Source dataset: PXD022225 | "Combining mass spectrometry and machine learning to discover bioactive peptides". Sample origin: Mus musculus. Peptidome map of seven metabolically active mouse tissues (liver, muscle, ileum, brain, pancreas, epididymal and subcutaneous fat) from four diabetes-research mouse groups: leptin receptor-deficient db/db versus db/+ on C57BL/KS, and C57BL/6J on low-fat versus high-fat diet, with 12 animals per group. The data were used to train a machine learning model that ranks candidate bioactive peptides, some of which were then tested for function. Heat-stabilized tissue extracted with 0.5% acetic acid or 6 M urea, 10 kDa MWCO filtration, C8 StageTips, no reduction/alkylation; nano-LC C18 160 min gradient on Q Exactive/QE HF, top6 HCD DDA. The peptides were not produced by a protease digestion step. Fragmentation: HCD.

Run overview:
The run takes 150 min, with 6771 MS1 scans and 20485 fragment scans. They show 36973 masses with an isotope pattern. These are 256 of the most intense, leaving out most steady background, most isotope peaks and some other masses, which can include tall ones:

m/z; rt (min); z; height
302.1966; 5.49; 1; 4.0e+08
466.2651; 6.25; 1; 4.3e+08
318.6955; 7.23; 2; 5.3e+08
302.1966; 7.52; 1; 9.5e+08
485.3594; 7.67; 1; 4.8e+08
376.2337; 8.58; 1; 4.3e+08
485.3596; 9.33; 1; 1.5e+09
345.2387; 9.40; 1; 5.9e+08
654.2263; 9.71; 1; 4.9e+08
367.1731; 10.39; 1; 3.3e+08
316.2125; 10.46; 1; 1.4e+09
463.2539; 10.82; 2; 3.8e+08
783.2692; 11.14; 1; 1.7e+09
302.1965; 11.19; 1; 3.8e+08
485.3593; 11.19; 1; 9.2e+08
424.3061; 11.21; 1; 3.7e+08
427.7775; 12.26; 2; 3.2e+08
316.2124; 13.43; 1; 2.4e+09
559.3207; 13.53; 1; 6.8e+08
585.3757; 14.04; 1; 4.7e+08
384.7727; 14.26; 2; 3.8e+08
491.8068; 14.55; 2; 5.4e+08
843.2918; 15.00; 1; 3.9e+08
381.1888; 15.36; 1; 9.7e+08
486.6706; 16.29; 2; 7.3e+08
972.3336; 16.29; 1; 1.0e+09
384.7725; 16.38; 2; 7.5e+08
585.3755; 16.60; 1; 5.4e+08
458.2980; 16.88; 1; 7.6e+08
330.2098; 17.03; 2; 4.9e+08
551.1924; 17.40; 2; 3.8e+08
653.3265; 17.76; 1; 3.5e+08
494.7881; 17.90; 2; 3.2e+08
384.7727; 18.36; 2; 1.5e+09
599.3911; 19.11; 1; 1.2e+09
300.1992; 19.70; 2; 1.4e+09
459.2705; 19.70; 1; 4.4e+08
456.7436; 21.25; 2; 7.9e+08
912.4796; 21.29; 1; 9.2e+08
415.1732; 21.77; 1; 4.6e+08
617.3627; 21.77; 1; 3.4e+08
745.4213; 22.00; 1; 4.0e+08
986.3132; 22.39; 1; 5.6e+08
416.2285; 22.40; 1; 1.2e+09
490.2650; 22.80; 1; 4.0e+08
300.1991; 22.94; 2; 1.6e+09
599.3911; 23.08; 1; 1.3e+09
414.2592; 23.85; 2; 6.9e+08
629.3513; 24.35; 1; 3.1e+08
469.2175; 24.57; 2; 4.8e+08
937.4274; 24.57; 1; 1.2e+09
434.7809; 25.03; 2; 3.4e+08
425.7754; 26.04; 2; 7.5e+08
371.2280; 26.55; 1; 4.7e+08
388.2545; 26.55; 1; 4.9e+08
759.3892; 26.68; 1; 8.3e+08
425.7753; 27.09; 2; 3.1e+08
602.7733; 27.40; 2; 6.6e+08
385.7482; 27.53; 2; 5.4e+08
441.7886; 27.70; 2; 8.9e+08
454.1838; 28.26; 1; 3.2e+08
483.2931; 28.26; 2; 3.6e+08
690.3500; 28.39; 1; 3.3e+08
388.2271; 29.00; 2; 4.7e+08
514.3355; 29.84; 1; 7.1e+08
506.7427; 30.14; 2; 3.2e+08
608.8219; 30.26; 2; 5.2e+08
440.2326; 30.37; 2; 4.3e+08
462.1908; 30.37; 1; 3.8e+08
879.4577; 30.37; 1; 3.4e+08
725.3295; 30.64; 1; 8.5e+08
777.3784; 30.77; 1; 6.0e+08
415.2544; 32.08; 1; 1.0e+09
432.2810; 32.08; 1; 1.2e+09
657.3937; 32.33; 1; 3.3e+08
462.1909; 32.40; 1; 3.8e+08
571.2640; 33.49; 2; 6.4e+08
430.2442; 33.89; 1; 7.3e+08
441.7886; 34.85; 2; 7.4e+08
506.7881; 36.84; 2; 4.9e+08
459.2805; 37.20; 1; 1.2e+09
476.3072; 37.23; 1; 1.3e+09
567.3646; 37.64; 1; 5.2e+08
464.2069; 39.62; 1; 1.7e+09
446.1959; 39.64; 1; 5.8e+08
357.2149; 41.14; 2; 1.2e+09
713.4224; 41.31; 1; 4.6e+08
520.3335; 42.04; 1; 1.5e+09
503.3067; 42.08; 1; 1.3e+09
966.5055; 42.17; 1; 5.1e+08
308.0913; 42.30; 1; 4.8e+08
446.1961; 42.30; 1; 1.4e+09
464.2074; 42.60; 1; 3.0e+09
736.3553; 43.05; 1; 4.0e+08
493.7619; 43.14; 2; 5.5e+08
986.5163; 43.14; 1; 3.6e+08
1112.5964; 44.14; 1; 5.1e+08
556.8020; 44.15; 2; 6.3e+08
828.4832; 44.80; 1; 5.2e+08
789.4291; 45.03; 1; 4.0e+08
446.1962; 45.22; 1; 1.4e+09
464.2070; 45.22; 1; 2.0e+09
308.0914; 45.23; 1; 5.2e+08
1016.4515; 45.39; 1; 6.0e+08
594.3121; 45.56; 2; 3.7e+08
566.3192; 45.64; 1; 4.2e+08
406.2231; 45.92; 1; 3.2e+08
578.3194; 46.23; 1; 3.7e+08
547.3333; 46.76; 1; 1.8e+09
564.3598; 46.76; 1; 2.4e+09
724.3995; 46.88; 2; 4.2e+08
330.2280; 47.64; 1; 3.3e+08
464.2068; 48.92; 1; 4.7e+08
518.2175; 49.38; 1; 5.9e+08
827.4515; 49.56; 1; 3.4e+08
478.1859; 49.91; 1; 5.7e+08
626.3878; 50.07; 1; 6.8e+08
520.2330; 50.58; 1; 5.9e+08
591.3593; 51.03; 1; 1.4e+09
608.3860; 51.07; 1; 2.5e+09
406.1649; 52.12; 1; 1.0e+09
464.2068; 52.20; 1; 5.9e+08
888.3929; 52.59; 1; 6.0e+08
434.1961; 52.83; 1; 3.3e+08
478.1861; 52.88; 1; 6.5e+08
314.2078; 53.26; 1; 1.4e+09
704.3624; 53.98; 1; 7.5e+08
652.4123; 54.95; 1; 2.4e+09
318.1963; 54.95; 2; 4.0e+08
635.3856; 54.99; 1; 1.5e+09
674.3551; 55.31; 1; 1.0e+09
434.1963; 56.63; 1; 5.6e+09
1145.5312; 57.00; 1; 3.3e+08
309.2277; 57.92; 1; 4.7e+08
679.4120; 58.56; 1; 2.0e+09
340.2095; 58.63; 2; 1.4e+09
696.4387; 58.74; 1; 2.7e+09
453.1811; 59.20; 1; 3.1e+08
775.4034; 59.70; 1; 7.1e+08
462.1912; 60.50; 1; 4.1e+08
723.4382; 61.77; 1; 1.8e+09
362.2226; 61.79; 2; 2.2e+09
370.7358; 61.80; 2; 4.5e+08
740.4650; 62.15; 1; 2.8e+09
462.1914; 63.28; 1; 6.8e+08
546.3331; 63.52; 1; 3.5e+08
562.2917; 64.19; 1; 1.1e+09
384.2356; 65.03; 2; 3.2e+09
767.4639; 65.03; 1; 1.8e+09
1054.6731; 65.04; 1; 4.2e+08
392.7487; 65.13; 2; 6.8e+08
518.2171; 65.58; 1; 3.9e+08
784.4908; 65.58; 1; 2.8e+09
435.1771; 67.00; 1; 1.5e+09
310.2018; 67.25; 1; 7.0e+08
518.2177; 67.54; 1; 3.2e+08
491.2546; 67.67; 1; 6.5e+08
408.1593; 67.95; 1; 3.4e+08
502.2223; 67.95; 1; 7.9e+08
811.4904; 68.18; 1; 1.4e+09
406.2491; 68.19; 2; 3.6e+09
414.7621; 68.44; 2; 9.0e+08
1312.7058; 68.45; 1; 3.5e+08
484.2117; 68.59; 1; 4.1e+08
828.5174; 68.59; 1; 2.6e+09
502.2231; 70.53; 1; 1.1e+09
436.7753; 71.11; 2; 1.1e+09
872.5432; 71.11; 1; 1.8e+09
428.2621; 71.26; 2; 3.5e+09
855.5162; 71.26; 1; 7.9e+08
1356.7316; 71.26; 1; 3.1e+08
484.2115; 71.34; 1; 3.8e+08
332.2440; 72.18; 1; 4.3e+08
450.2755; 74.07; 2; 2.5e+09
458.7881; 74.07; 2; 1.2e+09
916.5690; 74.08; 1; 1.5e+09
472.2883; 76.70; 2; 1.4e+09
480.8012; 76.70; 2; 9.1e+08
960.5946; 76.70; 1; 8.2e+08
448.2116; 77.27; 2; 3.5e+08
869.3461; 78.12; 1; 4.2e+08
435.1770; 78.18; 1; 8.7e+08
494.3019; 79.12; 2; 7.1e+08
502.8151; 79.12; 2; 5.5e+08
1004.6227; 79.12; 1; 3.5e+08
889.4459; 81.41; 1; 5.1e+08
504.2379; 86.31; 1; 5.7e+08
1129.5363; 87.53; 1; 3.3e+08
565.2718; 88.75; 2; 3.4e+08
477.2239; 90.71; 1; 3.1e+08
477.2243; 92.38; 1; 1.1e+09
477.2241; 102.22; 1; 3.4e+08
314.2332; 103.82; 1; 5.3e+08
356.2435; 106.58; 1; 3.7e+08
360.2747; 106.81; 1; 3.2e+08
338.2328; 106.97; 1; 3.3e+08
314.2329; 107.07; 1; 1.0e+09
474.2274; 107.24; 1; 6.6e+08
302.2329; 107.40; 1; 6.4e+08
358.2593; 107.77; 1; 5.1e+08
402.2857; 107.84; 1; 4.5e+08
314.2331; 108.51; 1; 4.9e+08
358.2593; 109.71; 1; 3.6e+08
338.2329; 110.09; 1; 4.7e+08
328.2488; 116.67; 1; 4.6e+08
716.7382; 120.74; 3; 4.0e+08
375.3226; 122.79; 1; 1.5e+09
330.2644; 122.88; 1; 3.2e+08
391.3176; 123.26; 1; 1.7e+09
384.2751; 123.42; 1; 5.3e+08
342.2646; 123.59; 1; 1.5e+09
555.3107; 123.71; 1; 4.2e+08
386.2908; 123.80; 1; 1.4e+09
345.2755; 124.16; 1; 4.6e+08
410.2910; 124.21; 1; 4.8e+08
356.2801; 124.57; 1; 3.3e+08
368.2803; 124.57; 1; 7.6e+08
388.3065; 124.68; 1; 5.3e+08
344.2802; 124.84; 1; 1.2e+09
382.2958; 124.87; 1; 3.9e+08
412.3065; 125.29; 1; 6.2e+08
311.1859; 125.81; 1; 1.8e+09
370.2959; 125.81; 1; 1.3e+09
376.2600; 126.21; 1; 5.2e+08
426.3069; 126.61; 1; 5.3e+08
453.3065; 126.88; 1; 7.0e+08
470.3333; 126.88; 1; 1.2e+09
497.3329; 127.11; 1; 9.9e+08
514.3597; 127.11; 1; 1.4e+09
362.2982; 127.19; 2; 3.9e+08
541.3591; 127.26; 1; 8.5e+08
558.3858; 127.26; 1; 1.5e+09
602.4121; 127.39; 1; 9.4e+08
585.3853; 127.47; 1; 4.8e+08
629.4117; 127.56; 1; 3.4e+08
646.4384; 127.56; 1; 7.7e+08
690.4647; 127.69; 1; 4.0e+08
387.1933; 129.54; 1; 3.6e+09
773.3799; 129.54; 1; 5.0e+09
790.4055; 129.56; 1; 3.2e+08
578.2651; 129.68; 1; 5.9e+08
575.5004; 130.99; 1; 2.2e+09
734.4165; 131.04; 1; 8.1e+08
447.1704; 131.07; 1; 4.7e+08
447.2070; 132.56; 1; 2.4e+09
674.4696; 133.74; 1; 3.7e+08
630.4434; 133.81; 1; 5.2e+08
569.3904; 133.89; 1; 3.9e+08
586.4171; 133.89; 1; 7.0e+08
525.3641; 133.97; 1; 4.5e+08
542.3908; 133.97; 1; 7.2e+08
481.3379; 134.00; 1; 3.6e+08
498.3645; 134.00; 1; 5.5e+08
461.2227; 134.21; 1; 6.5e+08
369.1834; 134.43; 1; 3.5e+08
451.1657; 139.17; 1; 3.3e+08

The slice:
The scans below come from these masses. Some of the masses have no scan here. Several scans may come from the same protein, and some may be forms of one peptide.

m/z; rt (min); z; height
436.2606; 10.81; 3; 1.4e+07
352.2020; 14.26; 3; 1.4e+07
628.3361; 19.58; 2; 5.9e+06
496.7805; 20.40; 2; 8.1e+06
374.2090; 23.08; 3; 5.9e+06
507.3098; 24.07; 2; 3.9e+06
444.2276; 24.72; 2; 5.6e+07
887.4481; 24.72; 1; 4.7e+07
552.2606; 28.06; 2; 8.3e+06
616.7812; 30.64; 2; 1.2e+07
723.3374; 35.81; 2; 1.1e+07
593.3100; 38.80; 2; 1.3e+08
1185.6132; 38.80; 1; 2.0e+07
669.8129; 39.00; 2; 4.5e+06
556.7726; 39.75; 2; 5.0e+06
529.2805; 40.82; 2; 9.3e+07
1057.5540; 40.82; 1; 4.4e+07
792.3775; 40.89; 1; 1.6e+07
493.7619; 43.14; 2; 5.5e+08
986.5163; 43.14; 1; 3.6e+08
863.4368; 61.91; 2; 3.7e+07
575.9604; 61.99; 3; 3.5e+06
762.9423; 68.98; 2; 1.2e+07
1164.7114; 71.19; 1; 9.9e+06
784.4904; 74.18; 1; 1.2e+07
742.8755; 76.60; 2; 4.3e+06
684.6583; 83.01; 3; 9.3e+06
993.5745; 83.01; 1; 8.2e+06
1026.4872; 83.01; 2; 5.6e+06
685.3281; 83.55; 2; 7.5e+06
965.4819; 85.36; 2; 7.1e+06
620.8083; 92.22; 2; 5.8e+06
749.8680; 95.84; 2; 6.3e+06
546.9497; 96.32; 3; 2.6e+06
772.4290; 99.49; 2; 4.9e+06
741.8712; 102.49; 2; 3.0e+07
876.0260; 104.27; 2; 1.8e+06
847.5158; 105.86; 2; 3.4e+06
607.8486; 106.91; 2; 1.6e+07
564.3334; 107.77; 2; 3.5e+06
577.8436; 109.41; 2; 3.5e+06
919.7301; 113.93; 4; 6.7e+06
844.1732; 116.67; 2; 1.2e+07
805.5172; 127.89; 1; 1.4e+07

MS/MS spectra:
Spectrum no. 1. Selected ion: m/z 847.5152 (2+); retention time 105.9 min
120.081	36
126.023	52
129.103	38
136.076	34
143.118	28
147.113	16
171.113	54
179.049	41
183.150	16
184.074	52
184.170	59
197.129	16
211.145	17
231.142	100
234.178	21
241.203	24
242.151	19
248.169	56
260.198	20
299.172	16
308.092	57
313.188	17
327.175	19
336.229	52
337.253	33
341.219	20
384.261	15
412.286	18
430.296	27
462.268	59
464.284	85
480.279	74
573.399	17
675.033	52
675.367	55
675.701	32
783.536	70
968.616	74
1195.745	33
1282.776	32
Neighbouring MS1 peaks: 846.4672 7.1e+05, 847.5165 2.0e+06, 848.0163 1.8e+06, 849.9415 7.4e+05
Ions assigned: y1 at 147.113, y2 at 260.198, y5 at 573.399, y7 at 783.536, y9 at 968.616, y12 at 1195.745, y13 at 1282.776, b2 at 171.113, b4 at 341.219, y1-H2O at 129.103, a2 at 143.118, int. LGA at 242.151, int. IGQ at 299.172
Candidate peptides: {"AVLGASGGIGQPLSLLLK": "99%"}
Protein: Malate dehydrogenase, mitochondrial (Mdh2, P08249)

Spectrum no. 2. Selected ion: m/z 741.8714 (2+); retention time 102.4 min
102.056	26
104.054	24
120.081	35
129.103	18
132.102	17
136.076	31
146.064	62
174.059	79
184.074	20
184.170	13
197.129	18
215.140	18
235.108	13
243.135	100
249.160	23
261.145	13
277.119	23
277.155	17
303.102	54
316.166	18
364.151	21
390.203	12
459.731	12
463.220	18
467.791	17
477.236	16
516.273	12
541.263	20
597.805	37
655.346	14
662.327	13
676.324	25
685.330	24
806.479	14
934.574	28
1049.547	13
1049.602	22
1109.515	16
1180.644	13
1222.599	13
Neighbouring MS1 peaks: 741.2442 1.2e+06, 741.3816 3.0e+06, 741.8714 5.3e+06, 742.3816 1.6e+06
Ions assigned: y1 at 132.102, y2 at 261.145, y6 at 806.479, y7 at 934.574, y7++ at 467.791, y8 at 1049.602, y9 at 1180.644, y10++ at 655.346, b1 at 174.059, b2 at 303.102, b8 at 1109.515, b9 at 1222.599, b10++ at 676.324, y2-H2O at 243.135, a1 at 146.064, int. IY-CO at 249.160, int. IY at 277.155, Imm-E at 102.056, Imm-M at 104.054, Imm-Y at 136.076
Candidate peptides: {"[+42.0106]-MEMDKRIYLEL": "99%"}
Protein: Acidic leucine-rich nuclear phosphoprotein 32 family member A (Anp32a, O35381)

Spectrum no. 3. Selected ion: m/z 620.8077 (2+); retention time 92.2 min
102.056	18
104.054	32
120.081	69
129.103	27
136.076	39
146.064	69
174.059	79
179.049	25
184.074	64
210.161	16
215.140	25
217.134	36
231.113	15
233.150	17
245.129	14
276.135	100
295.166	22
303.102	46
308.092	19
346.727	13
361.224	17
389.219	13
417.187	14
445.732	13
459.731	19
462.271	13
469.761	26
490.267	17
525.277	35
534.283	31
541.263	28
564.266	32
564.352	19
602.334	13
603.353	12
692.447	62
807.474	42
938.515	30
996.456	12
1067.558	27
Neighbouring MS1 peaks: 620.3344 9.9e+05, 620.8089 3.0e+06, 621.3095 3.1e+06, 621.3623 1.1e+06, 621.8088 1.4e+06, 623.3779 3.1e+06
Compared with scan 2, this peptide measures about 242.13 Da lighter. Shared peaks include scan 2's b1 and b2. Moved by the same mass, divided by the ion's charge: scan 2's y6 to 564.352 (y4 here), y7 to 692.447 (y5 here), y7++ to 346.727 (y5++ here), y8 to 807.474 (y6 here), y9 to 938.515 (y7 here).
Ions assigned: y2 at 295.166, y4 at 564.352, y5 at 692.447, y5++ at 346.727, y6 at 807.474, y7 at 938.515, y7++ at 469.761, y8 at 1067.558, y8++ at 534.283, b1 at 174.059, b2 at 303.102, b6++ at 417.187, y8-H2O++ at 525.277, a1 at 146.064, Imm-E at 102.056, Imm-M at 104.054, Imm-Y at 136.076
Candidate peptides: {"[+42.0106]-MEMDKRIYL": "99%"}
Protein: Acidic leucine-rich nuclear phosphoprotein 32 family member A (Anp32a, O35381)

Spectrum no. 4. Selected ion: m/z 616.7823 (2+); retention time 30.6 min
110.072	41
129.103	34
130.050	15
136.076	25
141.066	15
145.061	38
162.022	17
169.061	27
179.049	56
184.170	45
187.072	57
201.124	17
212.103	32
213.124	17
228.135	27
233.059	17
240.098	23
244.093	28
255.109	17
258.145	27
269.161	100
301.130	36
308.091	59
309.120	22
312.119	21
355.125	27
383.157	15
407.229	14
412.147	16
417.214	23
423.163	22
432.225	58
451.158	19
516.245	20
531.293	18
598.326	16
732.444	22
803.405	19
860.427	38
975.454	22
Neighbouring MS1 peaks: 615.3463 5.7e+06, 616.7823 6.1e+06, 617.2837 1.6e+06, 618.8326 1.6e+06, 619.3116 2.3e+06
Ions assigned: y2 at 269.161, y3 at 432.225, y4 at 531.293, y7 at 803.405, y8 at 860.427, y9 at 975.454, b2 at 187.072, b2-H2O at 169.061, b3-H2O at 240.098, b4-H2O at 355.125, b5-H2O at 412.147, int. GAD at 244.093, int. YH at 301.130, Imm-H at 110.072, Imm-Y at 136.076
Candidate peptides: {"EGADGGQSVYHI": "99%"}
Protein: Adenosine 5'-monophosphoramidase HINT1 (Hint1, P70349)

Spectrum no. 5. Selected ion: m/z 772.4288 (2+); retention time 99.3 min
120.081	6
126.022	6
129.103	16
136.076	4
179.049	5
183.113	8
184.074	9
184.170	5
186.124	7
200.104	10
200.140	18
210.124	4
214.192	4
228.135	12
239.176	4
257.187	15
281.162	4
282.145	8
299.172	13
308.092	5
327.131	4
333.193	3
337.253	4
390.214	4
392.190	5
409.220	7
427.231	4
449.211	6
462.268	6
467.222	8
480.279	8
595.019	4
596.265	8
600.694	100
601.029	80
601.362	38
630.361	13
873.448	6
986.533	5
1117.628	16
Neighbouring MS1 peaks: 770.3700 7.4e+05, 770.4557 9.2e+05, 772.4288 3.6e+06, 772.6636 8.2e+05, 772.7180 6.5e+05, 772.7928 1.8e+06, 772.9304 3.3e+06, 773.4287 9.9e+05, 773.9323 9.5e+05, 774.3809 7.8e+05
Ions assigned: y11 at 1117.628, b2 at 228.135, b3 at 299.172, b4 at 427.231, b2-H2O at 210.124, b3-H2O at 281.162, b3-NH3 at 282.145, b4-H2O at 409.220, a2 at 200.140, Imm-F at 120.081
Candidate peptides: {"QVAQPGGDTIFGKII": "60%"}
Protein: Adenosine 5'-monophosphoramidase HINT1 (Hint1, P70349), if the peptide is right

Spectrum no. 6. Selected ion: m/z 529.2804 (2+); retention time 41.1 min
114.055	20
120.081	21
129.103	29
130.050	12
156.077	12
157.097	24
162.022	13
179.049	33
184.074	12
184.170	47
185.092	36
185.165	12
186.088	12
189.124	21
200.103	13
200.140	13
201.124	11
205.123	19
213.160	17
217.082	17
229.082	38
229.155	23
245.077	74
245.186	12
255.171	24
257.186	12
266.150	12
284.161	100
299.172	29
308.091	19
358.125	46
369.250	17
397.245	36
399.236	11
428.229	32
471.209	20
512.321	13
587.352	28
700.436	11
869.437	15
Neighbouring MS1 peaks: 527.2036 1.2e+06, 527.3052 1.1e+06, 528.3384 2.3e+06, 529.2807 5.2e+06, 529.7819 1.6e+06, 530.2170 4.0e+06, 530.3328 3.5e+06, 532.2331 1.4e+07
Ions assigned: y2 at 189.124, y6 at 587.352, y7 at 700.436, b1 at 114.055, b2 at 229.082, b3 at 358.125, b4 at 471.209, b8 at 869.437, y3-H2O at 299.172, int. AKAQ at 399.236
Candidate peptides: {"[+42.0106]-ADEIAKAQVA": "99%"}
Protein: Adenosine 5'-monophosphoramidase HINT1 (Hint1, P70349)

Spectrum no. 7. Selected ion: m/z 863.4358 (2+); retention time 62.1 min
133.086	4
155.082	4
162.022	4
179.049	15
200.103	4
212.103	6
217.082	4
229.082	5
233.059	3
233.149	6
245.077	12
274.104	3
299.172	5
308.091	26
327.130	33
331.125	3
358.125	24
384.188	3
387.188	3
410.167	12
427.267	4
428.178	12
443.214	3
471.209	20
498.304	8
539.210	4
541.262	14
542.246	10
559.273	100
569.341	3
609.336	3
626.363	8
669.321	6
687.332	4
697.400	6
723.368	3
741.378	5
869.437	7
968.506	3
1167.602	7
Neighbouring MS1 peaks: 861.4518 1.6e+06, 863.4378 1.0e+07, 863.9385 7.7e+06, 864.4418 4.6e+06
Against scan 6, the neutral mass is about 668.31 Da heavier. Shared peaks include scan 6's b2, b3, b4 and b8.
Ions assigned: y2 at 233.149, y6 at 559.273, y7 at 687.332, b2 at 229.082, b3 at 358.125, b4 at 471.209, b5 at 542.246, b7 at 741.378, b8 at 869.437, b9 at 968.506, b11 at 1167.602, y4-H2O at 387.188, y6-H2O at 541.262, y7-H2O at 669.321, b7-H2O at 723.368, a4 at 443.214, int. PG at 155.082, int. AQ at 200.103, int. PGG at 212.103, int. DT at 217.082, int. DE at 245.077, int. GDT at 274.104, int. AQV at 299.172, int. PGGD at 327.130, int. GGDT at 331.125, int. KAQV at 427.267, int. PGGDT at 428.178
Candidate peptides: {"[+42.0106]-ADEIAKAQVAQPGGDTI": "99%"}
Protein: Adenosine 5'-monophosphoramidase HINT1 (Hint1, P70349)

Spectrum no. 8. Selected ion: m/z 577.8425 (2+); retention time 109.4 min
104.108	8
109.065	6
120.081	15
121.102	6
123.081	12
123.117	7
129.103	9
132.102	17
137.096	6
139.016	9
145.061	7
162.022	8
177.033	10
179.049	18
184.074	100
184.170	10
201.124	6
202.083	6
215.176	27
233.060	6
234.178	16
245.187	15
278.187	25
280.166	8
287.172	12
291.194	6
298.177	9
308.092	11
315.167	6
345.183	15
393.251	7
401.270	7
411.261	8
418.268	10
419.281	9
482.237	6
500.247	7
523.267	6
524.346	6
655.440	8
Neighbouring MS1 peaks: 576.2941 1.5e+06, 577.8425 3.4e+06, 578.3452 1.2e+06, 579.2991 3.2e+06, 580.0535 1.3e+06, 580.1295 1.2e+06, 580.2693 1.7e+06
Ions assigned: y1 at 132.102, y2 at 245.187, y6 at 655.440, b2 at 145.061, b3 at 202.083, b4 at 315.167, b6 at 500.247, b3-H2O at 184.074, b6-H2O at 482.237, a4 at 287.172, int. PLS-H2O at 280.166, int. PLS at 298.177, int. PLSL at 411.261, int. PLSLL at 524.346
Candidate peptides: {"SGGIGQPLSLLL": "99%"}
Protein: Malate dehydrogenase, mitochondrial (Mdh2, P08249)

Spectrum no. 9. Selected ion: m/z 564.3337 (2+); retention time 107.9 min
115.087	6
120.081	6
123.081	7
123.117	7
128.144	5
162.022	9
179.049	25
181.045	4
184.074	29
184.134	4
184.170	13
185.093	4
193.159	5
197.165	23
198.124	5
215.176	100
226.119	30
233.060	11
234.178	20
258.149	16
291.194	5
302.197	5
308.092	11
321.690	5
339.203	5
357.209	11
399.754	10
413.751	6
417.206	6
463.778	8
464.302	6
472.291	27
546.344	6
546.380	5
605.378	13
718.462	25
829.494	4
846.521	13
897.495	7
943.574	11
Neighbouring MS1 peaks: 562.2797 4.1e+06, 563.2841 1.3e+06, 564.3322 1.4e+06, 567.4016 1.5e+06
Ions assigned: y5 at 605.378, y6 at 718.462, y7 at 846.521, y8 at 943.574, y8++ at 472.291, b2 at 185.093, b8 at 897.495, y7-NH3 at 829.494, y8-NH3++ at 463.778, int. PQL at 339.203, Imm-F at 120.081
Candidate peptides: {"[+42.0106]-AAPQLFRALV": "99%"}
Protein: 3-mercaptopyruvate sulfurtransferase (Mpst, Q99J99)

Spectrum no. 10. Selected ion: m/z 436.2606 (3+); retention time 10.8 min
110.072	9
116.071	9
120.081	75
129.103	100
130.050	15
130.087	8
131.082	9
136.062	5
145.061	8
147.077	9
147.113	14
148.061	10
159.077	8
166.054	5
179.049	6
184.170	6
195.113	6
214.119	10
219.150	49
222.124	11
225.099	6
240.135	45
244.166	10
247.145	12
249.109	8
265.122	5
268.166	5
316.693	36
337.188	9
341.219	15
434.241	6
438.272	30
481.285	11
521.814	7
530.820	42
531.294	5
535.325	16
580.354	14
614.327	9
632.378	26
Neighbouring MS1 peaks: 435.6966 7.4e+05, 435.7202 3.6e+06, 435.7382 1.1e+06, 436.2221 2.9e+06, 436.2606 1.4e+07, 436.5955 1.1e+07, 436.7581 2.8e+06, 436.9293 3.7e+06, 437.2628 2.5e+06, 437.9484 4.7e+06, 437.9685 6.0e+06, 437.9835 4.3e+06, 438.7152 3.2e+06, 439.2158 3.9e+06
Ions assigned: y1 at 147.113, y8++ at 481.285, y9++ at 530.820, y10++ at 580.354, b2 at 247.145, y1-H2O at 129.103, y1-NH3 at 130.087, a2 at 219.150, Imm-F at 120.081
Candidate peptides: {"FVVNMKQKGKK": "90%"}
Protein: Protein S100-A10 (S100a10, P08207)

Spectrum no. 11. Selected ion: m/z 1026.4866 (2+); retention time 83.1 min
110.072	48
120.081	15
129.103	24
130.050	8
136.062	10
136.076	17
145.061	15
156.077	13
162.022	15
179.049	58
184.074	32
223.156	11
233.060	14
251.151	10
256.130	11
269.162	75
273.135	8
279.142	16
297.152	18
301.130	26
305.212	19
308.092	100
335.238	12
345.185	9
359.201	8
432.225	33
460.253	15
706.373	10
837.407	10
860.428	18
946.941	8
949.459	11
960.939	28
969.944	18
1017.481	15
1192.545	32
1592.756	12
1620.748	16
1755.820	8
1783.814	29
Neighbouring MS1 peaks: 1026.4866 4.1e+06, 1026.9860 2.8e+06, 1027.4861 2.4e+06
Against scan 4, the neutral mass is about 819.41 Da heavier. The peaks in common include scan 4's y2, y3 and y8.
Ions assigned: y2 at 269.162, y3 at 432.225, y8 at 860.428, b6 at 706.373, b8 at 949.459, b11 at 1192.545, b16 at 1620.748, b17 at 1783.814, b18++ at 960.939, y2-H2O at 251.151, a16 at 1592.756, a17 at 1755.820, p-H2O++ at 1017.481, Imm-H at 110.072, Imm-Y at 136.076
Candidate peptides: {"GYRMVVNEGADGGQSVYHI": "90%"}
Protein: Adenosine 5'-monophosphoramidase HINT1 (Hint1, P70349)

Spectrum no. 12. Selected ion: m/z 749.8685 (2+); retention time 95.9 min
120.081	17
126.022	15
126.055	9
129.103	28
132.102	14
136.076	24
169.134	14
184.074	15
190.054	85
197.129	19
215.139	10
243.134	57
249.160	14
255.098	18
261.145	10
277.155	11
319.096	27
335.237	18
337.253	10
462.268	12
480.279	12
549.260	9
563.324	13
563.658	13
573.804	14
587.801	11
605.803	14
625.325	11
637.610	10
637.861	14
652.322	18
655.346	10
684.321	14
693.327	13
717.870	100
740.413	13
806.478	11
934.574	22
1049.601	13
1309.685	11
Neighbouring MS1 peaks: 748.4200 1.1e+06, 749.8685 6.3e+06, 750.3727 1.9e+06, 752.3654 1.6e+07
Against scan 2, the neutral mass is about 15.99 Da heavier. Shared peaks include scan 2's y1, y2, y6, y7, y8 and y10++. Moved by the same mass, divided by the ion's charge: that scan's b1 to 190.054, b2 to 319.096, b10++ to 684.321.
Ions assigned: y1 at 132.102, y2 at 261.145, y6 at 806.478, y7 at 934.574, y8 at 1049.601, y10 at 1309.685, y10++ at 655.346, b1 at 190.054, b2 at 319.096, b10++ at 684.321, y2-H2O at 243.134, b2-CH4SO at 255.098, p-CH4SO++ at 717.870, Imm-Y at 136.076
Candidate peptides: {"[+42.0106]-M[+15.9949]EMDKRIYLEL": "99%"}
Protein: Acidic leucine-rich nuclear phosphoprotein 32 family member A (Anp32a, O35381)

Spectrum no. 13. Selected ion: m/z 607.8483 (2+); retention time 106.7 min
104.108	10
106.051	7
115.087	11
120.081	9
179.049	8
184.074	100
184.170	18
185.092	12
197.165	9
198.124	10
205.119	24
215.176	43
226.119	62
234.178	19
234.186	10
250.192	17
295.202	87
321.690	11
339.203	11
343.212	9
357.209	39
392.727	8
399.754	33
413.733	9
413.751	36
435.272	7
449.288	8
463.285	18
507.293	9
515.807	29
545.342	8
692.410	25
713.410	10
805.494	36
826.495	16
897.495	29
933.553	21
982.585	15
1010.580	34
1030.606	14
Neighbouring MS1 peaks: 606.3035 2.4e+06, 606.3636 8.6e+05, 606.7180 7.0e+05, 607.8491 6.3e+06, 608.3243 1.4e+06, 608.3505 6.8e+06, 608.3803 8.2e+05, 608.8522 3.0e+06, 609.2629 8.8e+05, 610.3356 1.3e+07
Against scan 9, the neutral mass is about 87.03 Da heavier. Recurring here: scan 9's b2 and b8. Moved by the same mass, divided by the ion's charge: that scan's y5 to 692.410 (y6 here), y6 to 805.494 (y7 here), y7 to 933.553 (y8 here), y8 to 1030.606 (y9 here), y8++ to 515.807 (y9++ here).
Ions assigned: y1 at 106.051, y2 at 205.119, y5 at 545.342, y6 at 692.410, y7 at 805.494, y8 at 933.553, y9 at 1030.606, y9++ at 515.807, b2 at 185.092, b7++ at 413.733, b8 at 897.495, b9 at 1010.580, y9-NH3++ at 507.293, a9 at 982.585, int. PQL at 339.203, int. PQLFRA at 713.410, Imm-F at 120.081
Candidate peptides: {"[+42.0106]-AAPQLFRALVS": "99%"}
Protein: 3-mercaptopyruvate sulfurtransferase (Mpst, Q99J99)

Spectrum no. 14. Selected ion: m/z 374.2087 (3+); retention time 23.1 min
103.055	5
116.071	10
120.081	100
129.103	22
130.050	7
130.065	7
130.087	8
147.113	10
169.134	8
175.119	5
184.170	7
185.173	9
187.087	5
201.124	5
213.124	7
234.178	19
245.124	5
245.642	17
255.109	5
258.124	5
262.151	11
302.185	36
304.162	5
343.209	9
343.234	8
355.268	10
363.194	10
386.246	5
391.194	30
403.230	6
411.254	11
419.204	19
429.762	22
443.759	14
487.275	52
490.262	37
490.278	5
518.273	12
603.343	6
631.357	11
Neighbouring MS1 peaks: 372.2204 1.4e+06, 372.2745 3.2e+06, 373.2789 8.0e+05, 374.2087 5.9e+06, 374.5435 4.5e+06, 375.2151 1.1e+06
Ions assigned: y1 at 116.071, y4 at 419.204, y5 at 518.273, y6 at 631.357, b3 at 343.234, b4 at 490.262, b4++ at 245.642, b5 at 603.343, b5++ at 302.185, b6-NH3++ at 343.209
Candidate peptides: {"TLKM[+15.9949]LVTMAP": "85%"}
Protein: Sodium-dependent lysophosphatidylcholine symporter 1 (Mfsd2a, Q9DA75)

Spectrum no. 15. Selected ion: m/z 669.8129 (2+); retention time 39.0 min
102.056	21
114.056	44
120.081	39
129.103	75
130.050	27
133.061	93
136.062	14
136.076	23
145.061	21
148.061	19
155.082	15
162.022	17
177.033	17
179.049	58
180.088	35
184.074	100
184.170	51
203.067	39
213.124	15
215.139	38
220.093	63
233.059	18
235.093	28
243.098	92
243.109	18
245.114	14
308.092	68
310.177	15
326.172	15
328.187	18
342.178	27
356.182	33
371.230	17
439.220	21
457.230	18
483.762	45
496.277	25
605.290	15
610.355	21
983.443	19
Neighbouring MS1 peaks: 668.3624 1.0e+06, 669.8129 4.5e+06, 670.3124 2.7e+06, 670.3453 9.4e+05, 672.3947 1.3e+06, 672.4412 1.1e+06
Ions assigned: y1 at 133.061, y2 at 220.093, y6 at 605.290, y9 at 983.443, b1 at 114.056, b2 at 243.098, b3 at 356.182, b4 at 457.230, y2-NH3 at 203.067, b4-H2O at 439.220, a3 at 328.187, Imm-E at 102.056, Imm-Y at 136.076
Candidate peptides: {"[+42.0106]-AELTNYKDAASN": "99%"}
Protein: Leucine zipper protein 1 (Luzp1, Q8R4U7)

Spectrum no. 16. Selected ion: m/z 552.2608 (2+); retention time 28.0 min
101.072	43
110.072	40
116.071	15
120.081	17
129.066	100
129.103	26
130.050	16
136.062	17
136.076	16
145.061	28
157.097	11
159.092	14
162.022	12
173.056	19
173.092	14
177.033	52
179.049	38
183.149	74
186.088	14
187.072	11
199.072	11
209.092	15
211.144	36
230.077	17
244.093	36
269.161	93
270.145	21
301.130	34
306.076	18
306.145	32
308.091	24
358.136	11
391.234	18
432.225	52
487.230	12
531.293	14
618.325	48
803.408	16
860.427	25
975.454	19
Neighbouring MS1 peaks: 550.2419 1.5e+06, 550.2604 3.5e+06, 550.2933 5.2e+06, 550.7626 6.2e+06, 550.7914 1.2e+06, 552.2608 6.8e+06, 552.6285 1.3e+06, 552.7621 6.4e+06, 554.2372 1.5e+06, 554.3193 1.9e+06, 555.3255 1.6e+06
Against scan 4, this peptide measures about 129.04 Da lighter. Shared peaks include that scan's y2, y3, y4, y7, y8 and y9.
Ions assigned: y2 at 269.161, y3 at 432.225, y4 at 531.293, y5 at 618.325, y7 at 803.408, y8 at 860.427, y9 at 975.454, b2 at 129.066, b3 at 244.093, b5 at 358.136, a2 at 101.072, int. DG-CO at 145.061, int. DG at 173.056, int. GQ at 186.088, int. AD at 187.072, int. DGG at 230.077, int. YH at 301.130, int. SVYH at 487.230, Imm-H at 110.072, Imm-Y at 136.076
Candidate peptides: {"GADGGQSVYHI": "99%"}
Protein: Adenosine 5'-monophosphoramidase HINT1 (Hint1, P70349)

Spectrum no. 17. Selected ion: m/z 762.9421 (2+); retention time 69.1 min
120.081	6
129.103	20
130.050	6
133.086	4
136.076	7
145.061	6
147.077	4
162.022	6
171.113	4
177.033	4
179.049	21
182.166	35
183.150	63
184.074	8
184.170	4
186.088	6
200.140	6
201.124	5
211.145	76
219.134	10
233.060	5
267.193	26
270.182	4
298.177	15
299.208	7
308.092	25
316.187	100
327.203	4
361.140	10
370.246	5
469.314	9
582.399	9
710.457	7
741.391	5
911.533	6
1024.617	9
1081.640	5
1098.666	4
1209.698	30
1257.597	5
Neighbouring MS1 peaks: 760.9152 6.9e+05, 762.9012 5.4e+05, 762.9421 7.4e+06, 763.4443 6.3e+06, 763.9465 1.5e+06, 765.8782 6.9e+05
Ions assigned: y2 at 219.134, y3 at 316.187, b2 at 200.140, b3 at 299.208, b4 at 370.246, b5 at 469.314, b6 at 582.399, b8 at 710.457, b11 at 911.533, b12 at 1024.617, b13 at 1081.640, b14 at 1209.698, y2-H2O at 201.124, y3-H2O at 298.177, int. VAV at 270.182
Candidate peptides: {"AKVAVLGASGGIGQPLS": "99%"}
Protein: Malate dehydrogenase, mitochondrial (Mdh2, P08249)

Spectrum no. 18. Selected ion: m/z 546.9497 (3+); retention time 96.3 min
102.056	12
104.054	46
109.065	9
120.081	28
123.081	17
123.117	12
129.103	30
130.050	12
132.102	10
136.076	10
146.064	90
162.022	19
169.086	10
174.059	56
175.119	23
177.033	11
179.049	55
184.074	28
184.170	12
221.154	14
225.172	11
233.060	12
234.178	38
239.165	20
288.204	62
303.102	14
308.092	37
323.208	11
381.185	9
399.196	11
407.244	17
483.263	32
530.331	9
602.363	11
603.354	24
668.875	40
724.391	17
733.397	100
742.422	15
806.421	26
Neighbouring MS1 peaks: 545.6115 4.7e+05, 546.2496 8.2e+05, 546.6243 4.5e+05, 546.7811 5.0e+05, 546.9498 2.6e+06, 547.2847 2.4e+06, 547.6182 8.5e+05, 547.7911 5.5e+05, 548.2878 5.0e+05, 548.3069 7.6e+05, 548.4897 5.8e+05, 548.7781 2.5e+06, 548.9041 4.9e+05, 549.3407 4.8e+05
Compared with scan 2, this peptide measures about 156.10 Da heavier. Recurring here: that scan's b1 and b2. Shifted by that mass, divided by the ion's charge: that scan's y1 to 288.204 (y2 here), y10++ to 733.397 (y11++ here).
Ions assigned: y1 at 175.119, y2 at 288.204, y4 at 530.331, y9++ at 603.354, y10++ at 668.875, y11++ at 733.397, b1 at 174.059, b2 at 303.102, y11-H2O++ at 724.391, a1 at 146.064, Imm-E at 102.056, Imm-M at 104.054, Imm-Y at 136.076
Candidate peptides: {"[+42.0106]-MEMDKRIYLELR": "99%"}
Protein: Acidic leucine-rich nuclear phosphoprotein 32 family member A (Anp32a, O35381)

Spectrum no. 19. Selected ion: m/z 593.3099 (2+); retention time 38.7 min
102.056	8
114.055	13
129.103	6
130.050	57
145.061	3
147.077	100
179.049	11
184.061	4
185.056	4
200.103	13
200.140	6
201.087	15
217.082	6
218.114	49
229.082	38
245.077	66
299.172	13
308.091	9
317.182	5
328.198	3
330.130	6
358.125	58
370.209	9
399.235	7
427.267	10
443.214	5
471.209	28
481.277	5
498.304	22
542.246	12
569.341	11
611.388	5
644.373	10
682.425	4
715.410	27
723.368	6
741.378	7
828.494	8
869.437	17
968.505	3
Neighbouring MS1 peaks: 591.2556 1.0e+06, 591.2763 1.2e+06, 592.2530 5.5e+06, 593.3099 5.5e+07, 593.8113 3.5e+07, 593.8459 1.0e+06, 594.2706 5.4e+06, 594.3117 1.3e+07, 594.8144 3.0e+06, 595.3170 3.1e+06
Compared with scan 6, the neutral mass is about 128.06 Da heavier. Recurring here: scan 6's b1, b2, b3, b4 and b8. Shifted by that mass: that scan's y2 to 317.182 (y3 here), y6 to 715.410 (y7 here), y7 to 828.494 (y8 here).
Ions assigned: y1 at 147.077, y2 at 218.114, y3 at 317.182, y6 at 644.373, y7 at 715.410, y8 at 828.494, b1 at 114.055, b2 at 229.082, b3 at 358.125, b4 at 471.209, b5 at 542.246, b7 at 741.378, b8 at 869.437, b9 at 968.505, y1-NH3 at 130.050, y2-H2O at 200.103, y3-H2O at 299.172, b7-H2O at 723.368, a2 at 201.087, a3 at 330.130, a4 at 443.214, int. AK at 200.140, int. DE-CO at 217.082, int. DE at 245.077, int. KAQ at 328.198, int. AQVA at 370.209, int. AKAQ at 399.235, int. KAQV at 427.267, Imm-E at 102.056
Candidate peptides: {"[+42.0106]-ADEIAKAQVAQ": "99%"}
Protein: Adenosine 5'-monophosphoramidase HINT1 (Hint1, P70349)

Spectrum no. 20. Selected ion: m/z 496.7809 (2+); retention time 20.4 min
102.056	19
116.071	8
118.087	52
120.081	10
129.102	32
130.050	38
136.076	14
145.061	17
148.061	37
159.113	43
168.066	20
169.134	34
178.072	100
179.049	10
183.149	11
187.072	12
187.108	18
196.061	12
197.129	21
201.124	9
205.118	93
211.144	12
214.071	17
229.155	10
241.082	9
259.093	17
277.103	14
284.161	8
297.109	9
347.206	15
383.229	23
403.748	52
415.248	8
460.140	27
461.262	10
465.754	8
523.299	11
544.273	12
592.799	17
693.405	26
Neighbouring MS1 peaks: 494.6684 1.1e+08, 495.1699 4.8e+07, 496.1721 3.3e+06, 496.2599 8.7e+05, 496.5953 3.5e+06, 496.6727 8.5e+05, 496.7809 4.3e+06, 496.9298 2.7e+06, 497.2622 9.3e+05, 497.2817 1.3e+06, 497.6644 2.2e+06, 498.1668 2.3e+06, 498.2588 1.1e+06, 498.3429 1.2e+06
Ions assigned: y4 at 523.299, y6 at 693.405, y6++ at 347.206, y7++ at 403.748, y8++ at 461.262, b2 at 187.072, Imm-Y at 136.076
Candidate peptides: {"ADLGLKRGY": "98%"}
Protein: Adenosine 5'-monophosphoramidase HINT1 (Hint1, P70349)

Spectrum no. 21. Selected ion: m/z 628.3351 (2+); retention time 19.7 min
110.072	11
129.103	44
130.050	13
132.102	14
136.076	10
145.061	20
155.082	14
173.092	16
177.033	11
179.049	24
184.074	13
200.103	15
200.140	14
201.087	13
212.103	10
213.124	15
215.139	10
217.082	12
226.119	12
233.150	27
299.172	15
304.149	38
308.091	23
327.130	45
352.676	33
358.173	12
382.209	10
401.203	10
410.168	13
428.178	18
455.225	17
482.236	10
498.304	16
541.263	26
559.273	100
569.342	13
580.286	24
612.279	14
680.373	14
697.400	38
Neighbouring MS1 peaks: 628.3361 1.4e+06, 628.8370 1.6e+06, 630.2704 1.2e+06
Compared with scan 7, the neutral mass is about 470.20 Da lighter. Recurring here: that scan's y2 and y6. Shifted by that mass: scan 7's b9 to 498.304 (b5 here), b11 to 697.400 (b7 here).
Ions assigned: y1 at 132.102, y2 at 233.150, y6 at 559.273, b2 at 200.140, b5 at 498.304, b6 at 569.342, b7 at 697.400, y2-H2O at 215.139, y6-H2O at 541.263, b4-NH3 at 382.209, b7-NH3 at 680.373, int. PGG at 212.103, int. AQV at 299.172, int. PGGD at 327.130, int. PGGDT at 428.178
Candidate peptides: {"AKAQVAQPGGDTI": "99%"}
Protein: Adenosine 5'-monophosphoramidase HINT1 (Hint1, P70349)

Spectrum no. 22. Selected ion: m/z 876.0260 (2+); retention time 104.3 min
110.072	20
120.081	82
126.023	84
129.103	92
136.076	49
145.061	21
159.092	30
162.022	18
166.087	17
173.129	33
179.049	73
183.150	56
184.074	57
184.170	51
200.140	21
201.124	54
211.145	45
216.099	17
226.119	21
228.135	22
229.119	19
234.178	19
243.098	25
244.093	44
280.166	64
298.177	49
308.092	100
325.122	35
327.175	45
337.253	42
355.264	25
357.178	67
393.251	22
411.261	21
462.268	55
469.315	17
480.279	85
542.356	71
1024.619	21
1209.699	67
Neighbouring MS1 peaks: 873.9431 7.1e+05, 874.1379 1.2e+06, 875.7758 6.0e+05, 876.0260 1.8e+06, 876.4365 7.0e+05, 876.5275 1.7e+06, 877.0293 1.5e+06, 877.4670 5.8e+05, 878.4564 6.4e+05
Against scan 17, this peptide measures about 226.17 Da heavier. Shared peaks include scan 17's b2, b5, b12 and b14. Shifted by that mass: that scan's y3 to 542.356 (y5 here).
Ions assigned: y5 at 542.356, b2 at 200.140, b5 at 469.315, b12 at 1024.619, b14 at 1209.699
Candidate peptides: {"AKVAVLGASGGIGQPLSLL": "60%"}
Protein: Malate dehydrogenase, mitochondrial (Mdh2, P08249), if the peptide is right

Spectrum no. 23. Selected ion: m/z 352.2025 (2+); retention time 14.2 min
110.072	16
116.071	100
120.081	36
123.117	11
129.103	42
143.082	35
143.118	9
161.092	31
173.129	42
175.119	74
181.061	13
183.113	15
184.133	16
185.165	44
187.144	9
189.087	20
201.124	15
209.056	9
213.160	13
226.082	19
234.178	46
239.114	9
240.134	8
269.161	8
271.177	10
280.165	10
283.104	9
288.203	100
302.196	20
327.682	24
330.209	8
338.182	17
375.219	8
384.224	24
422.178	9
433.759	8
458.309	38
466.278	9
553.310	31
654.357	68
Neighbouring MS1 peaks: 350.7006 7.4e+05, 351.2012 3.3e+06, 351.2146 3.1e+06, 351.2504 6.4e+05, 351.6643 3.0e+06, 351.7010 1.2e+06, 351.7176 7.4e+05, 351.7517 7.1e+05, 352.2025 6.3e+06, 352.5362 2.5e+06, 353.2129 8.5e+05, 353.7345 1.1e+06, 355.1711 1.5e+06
Ions assigned: no ion series assigned
Candidate peptides: unidentified

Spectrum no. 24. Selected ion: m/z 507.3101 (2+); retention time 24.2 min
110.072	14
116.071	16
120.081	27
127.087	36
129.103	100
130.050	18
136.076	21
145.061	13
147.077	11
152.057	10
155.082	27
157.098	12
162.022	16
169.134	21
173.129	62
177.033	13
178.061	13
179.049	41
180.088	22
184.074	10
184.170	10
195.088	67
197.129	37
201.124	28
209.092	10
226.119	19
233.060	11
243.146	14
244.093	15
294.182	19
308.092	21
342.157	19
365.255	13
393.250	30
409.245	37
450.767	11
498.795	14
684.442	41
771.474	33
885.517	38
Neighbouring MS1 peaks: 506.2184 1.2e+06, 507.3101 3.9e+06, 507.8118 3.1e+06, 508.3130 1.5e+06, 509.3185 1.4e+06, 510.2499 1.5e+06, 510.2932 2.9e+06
Ions assigned: y6 at 684.442, y7 at 771.474, y8 at 885.517, b2 at 243.146, b2-NH3 at 226.119, p-NH3++ at 498.795
Candidate peptides: {"KNSPLVSRL": "90%"}
Protein: Malate dehydrogenase, mitochondrial (Mdh2, P08249)

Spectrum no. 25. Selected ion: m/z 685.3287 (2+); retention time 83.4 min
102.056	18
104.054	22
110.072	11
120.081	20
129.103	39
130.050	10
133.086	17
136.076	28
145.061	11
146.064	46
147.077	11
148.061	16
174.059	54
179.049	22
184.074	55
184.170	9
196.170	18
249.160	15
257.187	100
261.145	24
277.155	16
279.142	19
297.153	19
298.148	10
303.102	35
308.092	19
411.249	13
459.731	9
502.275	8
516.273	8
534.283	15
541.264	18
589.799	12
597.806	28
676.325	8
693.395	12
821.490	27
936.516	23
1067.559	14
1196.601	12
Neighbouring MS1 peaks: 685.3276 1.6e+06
Compared with scan 2, the neutral mass is about 113.09 Da lighter. Shared peaks include scan 2's b1 and b2. Shifted by that mass, divided by the ion's charge: that scan's y2 to 148.061 (y1 here), y6 to 693.395 (y5 here), y7 to 821.490 (y6 here), y7++ to 411.249 (y6++ here), y8 to 936.516 (y7 here).
Ions assigned: y1 at 148.061, y2 at 261.145, y5 at 693.395, y6 at 821.490, y6++ at 411.249, y7 at 936.516, y8 at 1067.559, y8++ at 534.283, y9 at 1196.601, b1 at 174.059, b2 at 303.102, y1-H2O at 130.050, y9-H2O++ at 589.799, a1 at 146.064, p-H2O++ at 676.325, int. IY-CO at 249.160, int. IY at 277.155, Imm-E at 102.056, Imm-M at 104.054, Imm-Y at 136.076
Candidate peptides: {"[+42.0106]-MEMDKRIYLE": "99%"}
Protein: Acidic leucine-rich nuclear phosphoprotein 32 family member A (Anp32a, O35381)

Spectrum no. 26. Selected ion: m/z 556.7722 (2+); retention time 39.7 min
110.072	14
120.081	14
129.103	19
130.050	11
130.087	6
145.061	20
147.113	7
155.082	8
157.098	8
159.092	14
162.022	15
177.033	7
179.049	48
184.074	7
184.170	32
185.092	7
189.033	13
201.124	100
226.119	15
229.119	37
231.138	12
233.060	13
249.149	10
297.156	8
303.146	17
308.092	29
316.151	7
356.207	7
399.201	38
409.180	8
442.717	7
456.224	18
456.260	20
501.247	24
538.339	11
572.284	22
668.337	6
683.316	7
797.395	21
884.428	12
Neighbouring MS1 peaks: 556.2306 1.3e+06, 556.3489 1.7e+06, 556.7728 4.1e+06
Ions assigned: y2 at 303.146, y4 at 501.247, y5 at 572.284, y7 at 797.395, y7++ at 399.201, y8 at 884.428, y8++ at 442.717, b2 at 229.119, b3 at 316.151, y6-NH3 at 683.316, a2 at 201.124, int. SP-CO at 157.098, int. SP at 185.092, int. PQ at 226.119, int. PQA at 297.156, Imm-H at 110.072, Imm-F at 120.081
Candidate peptides: {"DISPQAPTHF": "99%"}
Protein: Adenosine 5'-monophosphoramidase HINT1 (Hint1, P70349)

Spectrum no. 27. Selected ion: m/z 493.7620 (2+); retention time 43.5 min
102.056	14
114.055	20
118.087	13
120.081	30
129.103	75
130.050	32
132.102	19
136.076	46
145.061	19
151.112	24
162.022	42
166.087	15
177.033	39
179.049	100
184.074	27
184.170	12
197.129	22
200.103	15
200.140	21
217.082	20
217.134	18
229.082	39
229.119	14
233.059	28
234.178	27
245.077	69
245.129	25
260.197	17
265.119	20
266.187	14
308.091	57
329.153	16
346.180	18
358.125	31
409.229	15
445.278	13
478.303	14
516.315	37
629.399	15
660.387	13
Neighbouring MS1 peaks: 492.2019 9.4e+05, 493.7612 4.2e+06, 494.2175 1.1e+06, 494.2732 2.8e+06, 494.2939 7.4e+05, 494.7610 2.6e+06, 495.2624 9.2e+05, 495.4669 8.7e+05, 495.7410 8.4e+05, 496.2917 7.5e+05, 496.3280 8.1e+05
Compared with scan 6, this peptide measures about 71.04 Da lighter. Recurring here: scan 6's b1, b2 and b3. Shifted by that mass: that scan's y2 to 118.087 (y1 here), y6 to 516.315 (y5 here), y7 to 629.399 (y6 here).
Ions assigned: y1 at 118.087, y4 at 445.278, y5 at 516.315, y6 at 629.399, b1 at 114.055, b2 at 229.082, b3 at 358.125, y2-NH3 at 229.119, Imm-E at 102.056
Candidate peptides: {"[+42.0106]-ADEIAKAQV": "99%"}
Protein: Adenosine 5'-monophosphoramidase HINT1 (Hint1, P70349)

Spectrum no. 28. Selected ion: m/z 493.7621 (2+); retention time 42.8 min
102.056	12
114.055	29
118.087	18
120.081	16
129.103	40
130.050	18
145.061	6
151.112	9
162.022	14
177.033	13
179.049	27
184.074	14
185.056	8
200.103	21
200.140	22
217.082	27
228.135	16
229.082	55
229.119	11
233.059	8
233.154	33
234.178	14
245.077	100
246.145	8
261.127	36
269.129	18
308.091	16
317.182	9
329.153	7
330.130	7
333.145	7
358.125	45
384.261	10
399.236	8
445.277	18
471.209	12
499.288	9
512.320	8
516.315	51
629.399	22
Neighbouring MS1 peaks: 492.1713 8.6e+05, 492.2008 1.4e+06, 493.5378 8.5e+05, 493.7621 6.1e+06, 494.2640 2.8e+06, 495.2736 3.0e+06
Same precursor as scan 27. The peaks in common include that scan's b1, b2, b3, y1, y4, y5 and y6.
Ions assigned: y1 at 118.087, y2 at 246.145, y3 at 317.182, y4 at 445.277, y5 at 516.315, y6 at 629.399, b1 at 114.055, b2 at 229.082, b3 at 358.125, b4 at 471.209, y2-H2O at 228.135, y2-NH3 at 229.119, y5-NH3 at 499.288, a3 at 330.130, int. IAKA at 384.261, int. AKAQ at 399.236, Imm-E at 102.056
Candidate peptides: {"[+42.0106]-ADEIAKAQV": "99%"}
Protein: Adenosine 5'-monophosphoramidase HINT1 (Hint1, P70349)

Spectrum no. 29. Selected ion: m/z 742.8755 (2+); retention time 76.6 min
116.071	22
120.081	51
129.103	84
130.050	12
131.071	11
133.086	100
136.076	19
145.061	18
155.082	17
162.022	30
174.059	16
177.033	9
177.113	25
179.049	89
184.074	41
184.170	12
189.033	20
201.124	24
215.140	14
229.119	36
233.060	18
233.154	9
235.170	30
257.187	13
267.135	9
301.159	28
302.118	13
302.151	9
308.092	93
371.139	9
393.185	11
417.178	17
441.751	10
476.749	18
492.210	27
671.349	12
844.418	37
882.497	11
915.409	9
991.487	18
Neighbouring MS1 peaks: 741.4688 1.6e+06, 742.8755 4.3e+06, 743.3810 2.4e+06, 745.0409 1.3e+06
Ions assigned: y7 at 915.409, Imm-F at 120.081
Candidate peptides: {"KEAQIWIDSTFF": "60%"}
Protein: Inactive 2'-5'-oligoadenylate synthase 1D (Oas1d, Q8VI95), if the peptide is right

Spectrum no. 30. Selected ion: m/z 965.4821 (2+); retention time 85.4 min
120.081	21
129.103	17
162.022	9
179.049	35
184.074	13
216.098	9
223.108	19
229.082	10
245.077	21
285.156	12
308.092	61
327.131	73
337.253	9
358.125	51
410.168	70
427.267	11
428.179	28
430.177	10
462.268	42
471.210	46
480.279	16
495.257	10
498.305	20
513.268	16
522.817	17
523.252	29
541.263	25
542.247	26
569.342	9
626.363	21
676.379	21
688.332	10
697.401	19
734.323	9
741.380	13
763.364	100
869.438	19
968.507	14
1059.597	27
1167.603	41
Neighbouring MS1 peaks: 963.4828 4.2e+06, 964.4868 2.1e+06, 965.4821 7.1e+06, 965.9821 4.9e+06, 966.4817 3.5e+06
Compared with scan 7, this peptide measures about 204.09 Da heavier. Shared peaks include scan 7's b2, b3, b4, b5, b7, b8, b9 and b11. Moved by the same mass: scan 7's y6 to 763.364 (y8 here).
Ions assigned: y2 at 223.108, y8 at 763.364, b2 at 229.082, b3 at 358.125, b4 at 471.210, b5 at 542.247, b7 at 741.380, b8 at 869.438, b9 at 968.507, b11 at 1167.603, int. PGGD at 327.131, int. KAQV at 427.267, int. PGGDT at 428.179, int. PGGDTI at 541.263, Imm-F at 120.081
Candidate peptides: {"[+42.0106]-ADEIAKAQVAQPGGDTIFG": "99%"}
Protein: Adenosine 5'-monophosphoramidase HINT1 (Hint1, P70349)

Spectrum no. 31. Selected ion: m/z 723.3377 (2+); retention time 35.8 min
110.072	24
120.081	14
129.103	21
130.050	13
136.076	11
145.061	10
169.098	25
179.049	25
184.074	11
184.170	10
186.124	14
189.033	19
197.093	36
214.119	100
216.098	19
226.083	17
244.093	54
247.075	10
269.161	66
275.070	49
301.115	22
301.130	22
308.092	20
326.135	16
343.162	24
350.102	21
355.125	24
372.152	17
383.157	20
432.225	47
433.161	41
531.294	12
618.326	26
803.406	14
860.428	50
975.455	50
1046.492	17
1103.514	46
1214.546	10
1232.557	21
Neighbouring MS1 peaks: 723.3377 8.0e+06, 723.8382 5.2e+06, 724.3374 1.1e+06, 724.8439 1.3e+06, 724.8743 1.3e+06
Compared with scan 4, the neutral mass is about 213.11 Da heavier. Recurring here: that scan's y2, y3, y4, y7, y8 and y9.
Ions assigned: y2 at 269.161, y3 at 432.225, y4 at 531.294, y5 at 618.326, y7 at 803.406, y8 at 860.428, y9 at 975.455, y10 at 1046.492, y11 at 1103.514, y12 at 1232.557, b2 at 214.119, b3 at 343.162, y12-H2O at 1214.546, b2-NH3 at 197.093, b3-NH3 at 326.135, b4-NH3 at 383.157, a2 at 186.124, int. QS at 216.098, int. NE-H2O at 226.083, int. NE at 244.093, int. NEG at 301.115, int. YH at 301.130, int. NEGA at 372.152, Imm-H at 110.072, Imm-Y at 136.076
Candidate peptides: {"VNEGADGGQSVYHI": "99%"}
Protein: Adenosine 5'-monophosphoramidase HINT1 (Hint1, P70349)

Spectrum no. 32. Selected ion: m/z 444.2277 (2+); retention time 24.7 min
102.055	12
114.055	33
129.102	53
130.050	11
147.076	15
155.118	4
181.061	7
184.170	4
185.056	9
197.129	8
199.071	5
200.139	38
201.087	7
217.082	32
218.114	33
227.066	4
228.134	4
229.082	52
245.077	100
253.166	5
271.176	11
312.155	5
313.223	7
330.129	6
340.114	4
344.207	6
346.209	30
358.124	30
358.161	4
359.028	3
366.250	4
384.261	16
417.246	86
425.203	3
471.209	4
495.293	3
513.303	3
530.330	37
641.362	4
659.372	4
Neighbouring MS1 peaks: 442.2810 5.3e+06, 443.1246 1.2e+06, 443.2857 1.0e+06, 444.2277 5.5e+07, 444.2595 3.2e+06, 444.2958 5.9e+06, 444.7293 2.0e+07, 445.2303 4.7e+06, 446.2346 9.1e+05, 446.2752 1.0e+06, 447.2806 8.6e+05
Compared with scan 27, this peptide measures about 99.07 Da lighter. The peaks in common include scan 27's b1, b2 and b3. Moved by the same mass: scan 27's y4 to 346.209 (y3 here), y5 to 417.246 (y4 here), y6 to 530.330 (y5 here).
Ions assigned: y1 at 147.076, y2 at 218.114, y3 at 346.209, y4 at 417.246, y5 at 530.330, y6 at 659.372, b1 at 114.055, b2 at 229.082, b3 at 358.124, b4 at 471.209, y1-NH3 at 130.050, y5-NH3 at 513.303, y6-H2O at 641.362, b3-H2O at 340.114, a2 at 201.087, a3 at 330.129, int. AK at 200.139, int. DE-CO at 217.082, int. DE-H2O at 227.066, int. DE at 245.077, int. AKA at 271.176, int. IAK at 313.223, int. DEI at 358.161, int. IAKA at 384.261, Imm-E at 102.055
Candidate peptides: {"[+42.0106]-ADEIAKAQ": "99%"}
Protein: Adenosine 5'-monophosphoramidase HINT1 (Hint1, P70349)

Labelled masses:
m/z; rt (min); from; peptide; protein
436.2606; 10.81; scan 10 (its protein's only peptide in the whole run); FVVNMKQKGKK; S100a10 (rests on one peptide)
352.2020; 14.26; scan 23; not assigned; -
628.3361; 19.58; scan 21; AKAQVAQPGGDTI; Hint1
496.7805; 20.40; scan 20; ADLGLKRGY; Hint1
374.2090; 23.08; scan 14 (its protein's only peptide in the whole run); TLKM[+15.9949]LVTMAP; Mfsd2a (rests on one peptide)
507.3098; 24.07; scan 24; KNSPLVSRL; Mdh2
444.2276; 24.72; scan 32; [+42.0106]-ADEIAKAQ; Hint1
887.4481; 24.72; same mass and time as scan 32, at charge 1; [+42.0106]-ADEIAKAQ; Hint1
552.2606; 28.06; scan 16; GADGGQSVYHI; Hint1
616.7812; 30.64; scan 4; EGADGGQSVYHI; Hint1
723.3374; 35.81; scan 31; VNEGADGGQSVYHI; Hint1
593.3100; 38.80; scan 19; [+42.0106]-ADEIAKAQVAQ; Hint1
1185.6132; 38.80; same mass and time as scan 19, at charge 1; [+42.0106]-ADEIAKAQVAQ; Hint1
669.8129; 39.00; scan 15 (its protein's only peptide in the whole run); [+42.0106]-AELTNYKDAASN; Luzp1 (rests on one peptide)
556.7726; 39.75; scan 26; DISPQAPTHF; Hint1
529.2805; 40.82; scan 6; [+42.0106]-ADEIAKAQVA; Hint1
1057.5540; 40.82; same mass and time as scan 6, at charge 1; [+42.0106]-ADEIAKAQVA; Hint1
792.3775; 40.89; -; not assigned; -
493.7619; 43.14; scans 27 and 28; [+42.0106]-ADEIAKAQV; Hint1
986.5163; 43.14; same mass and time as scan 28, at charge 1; [+42.0106]-ADEIAKAQV; Hint1
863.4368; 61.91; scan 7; [+42.0106]-ADEIAKAQVAQPGGDTI; Hint1
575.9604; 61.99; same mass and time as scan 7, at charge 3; [+42.0106]-ADEIAKAQVAQPGGDTI; Hint1
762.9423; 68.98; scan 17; AKVAVLGASGGIGQPLS; Mdh2
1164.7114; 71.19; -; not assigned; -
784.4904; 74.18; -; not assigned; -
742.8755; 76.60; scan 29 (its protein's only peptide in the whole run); KEAQIWIDSTFF (uncertain); Oas1d, if the peptide is right (rests on one peptide)
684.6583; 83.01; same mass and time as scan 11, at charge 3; GYRMVVNEGADGGQSVYHI; Hint1
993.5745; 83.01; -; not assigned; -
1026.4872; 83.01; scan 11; GYRMVVNEGADGGQSVYHI; Hint1
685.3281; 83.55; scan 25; [+42.0106]-MEMDKRIYLE; Anp32a
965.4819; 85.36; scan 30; [+42.0106]-ADEIAKAQVAQPGGDTIFG; Hint1
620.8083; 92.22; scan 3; [+42.0106]-MEMDKRIYL; Anp32a
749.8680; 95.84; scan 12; [+42.0106]-M[+15.9949]EMDKRIYLEL; Anp32a
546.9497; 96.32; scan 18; [+42.0106]-MEMDKRIYLELR; Anp32a
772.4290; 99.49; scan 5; QVAQPGGDTIFGKII (uncertain); Hint1, if the peptide is right
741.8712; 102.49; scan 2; [+42.0106]-MEMDKRIYLEL; Anp32a
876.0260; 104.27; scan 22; AKVAVLGASGGIGQPLSLL (uncertain); Mdh2, if the peptide is right
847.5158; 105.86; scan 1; AVLGASGGIGQPLSLLLK; Mdh2
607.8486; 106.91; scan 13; [+42.0106]-AAPQLFRALVS; Mpst
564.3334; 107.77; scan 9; [+42.0106]-AAPQLFRALV; Mpst
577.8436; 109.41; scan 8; SGGIGQPLSLLL; Mdh2
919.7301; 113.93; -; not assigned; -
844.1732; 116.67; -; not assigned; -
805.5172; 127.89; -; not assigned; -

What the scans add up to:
- Scans 1, 8, 17 and 24: 4 peptides of Malate dehydrogenase, mitochondrial (Mdh2, P08249). These scans cover residues 25-53 of its 338 residues. Scan 22 may belong here too.
- Scans 2, 3, 12, 18 and 25: 4 peptides of Acidic leucine-rich nuclear phosphoprotein 32 family member A (Anp32a, O35381). These scans cover residues 1-12 of its 247 residues.
- Scans 4, 6, 7, 11, 16, 19, 20, 21, 26, 27, 28, 30, 31 and 32: 13 peptides of Adenosine 5'-monophosphoramidase HINT1 (Hint1, P70349). These scans cover residues 2-20, 43-52 and 86-111 of its 126 residues. Scan 5 may belong here too.
- Scans 9 and 13: 2 peptides of 3-mercaptopyruvate sulfurtransferase (Mpst, Q99J99). These scans cover residues 2-12 of its 297 residues.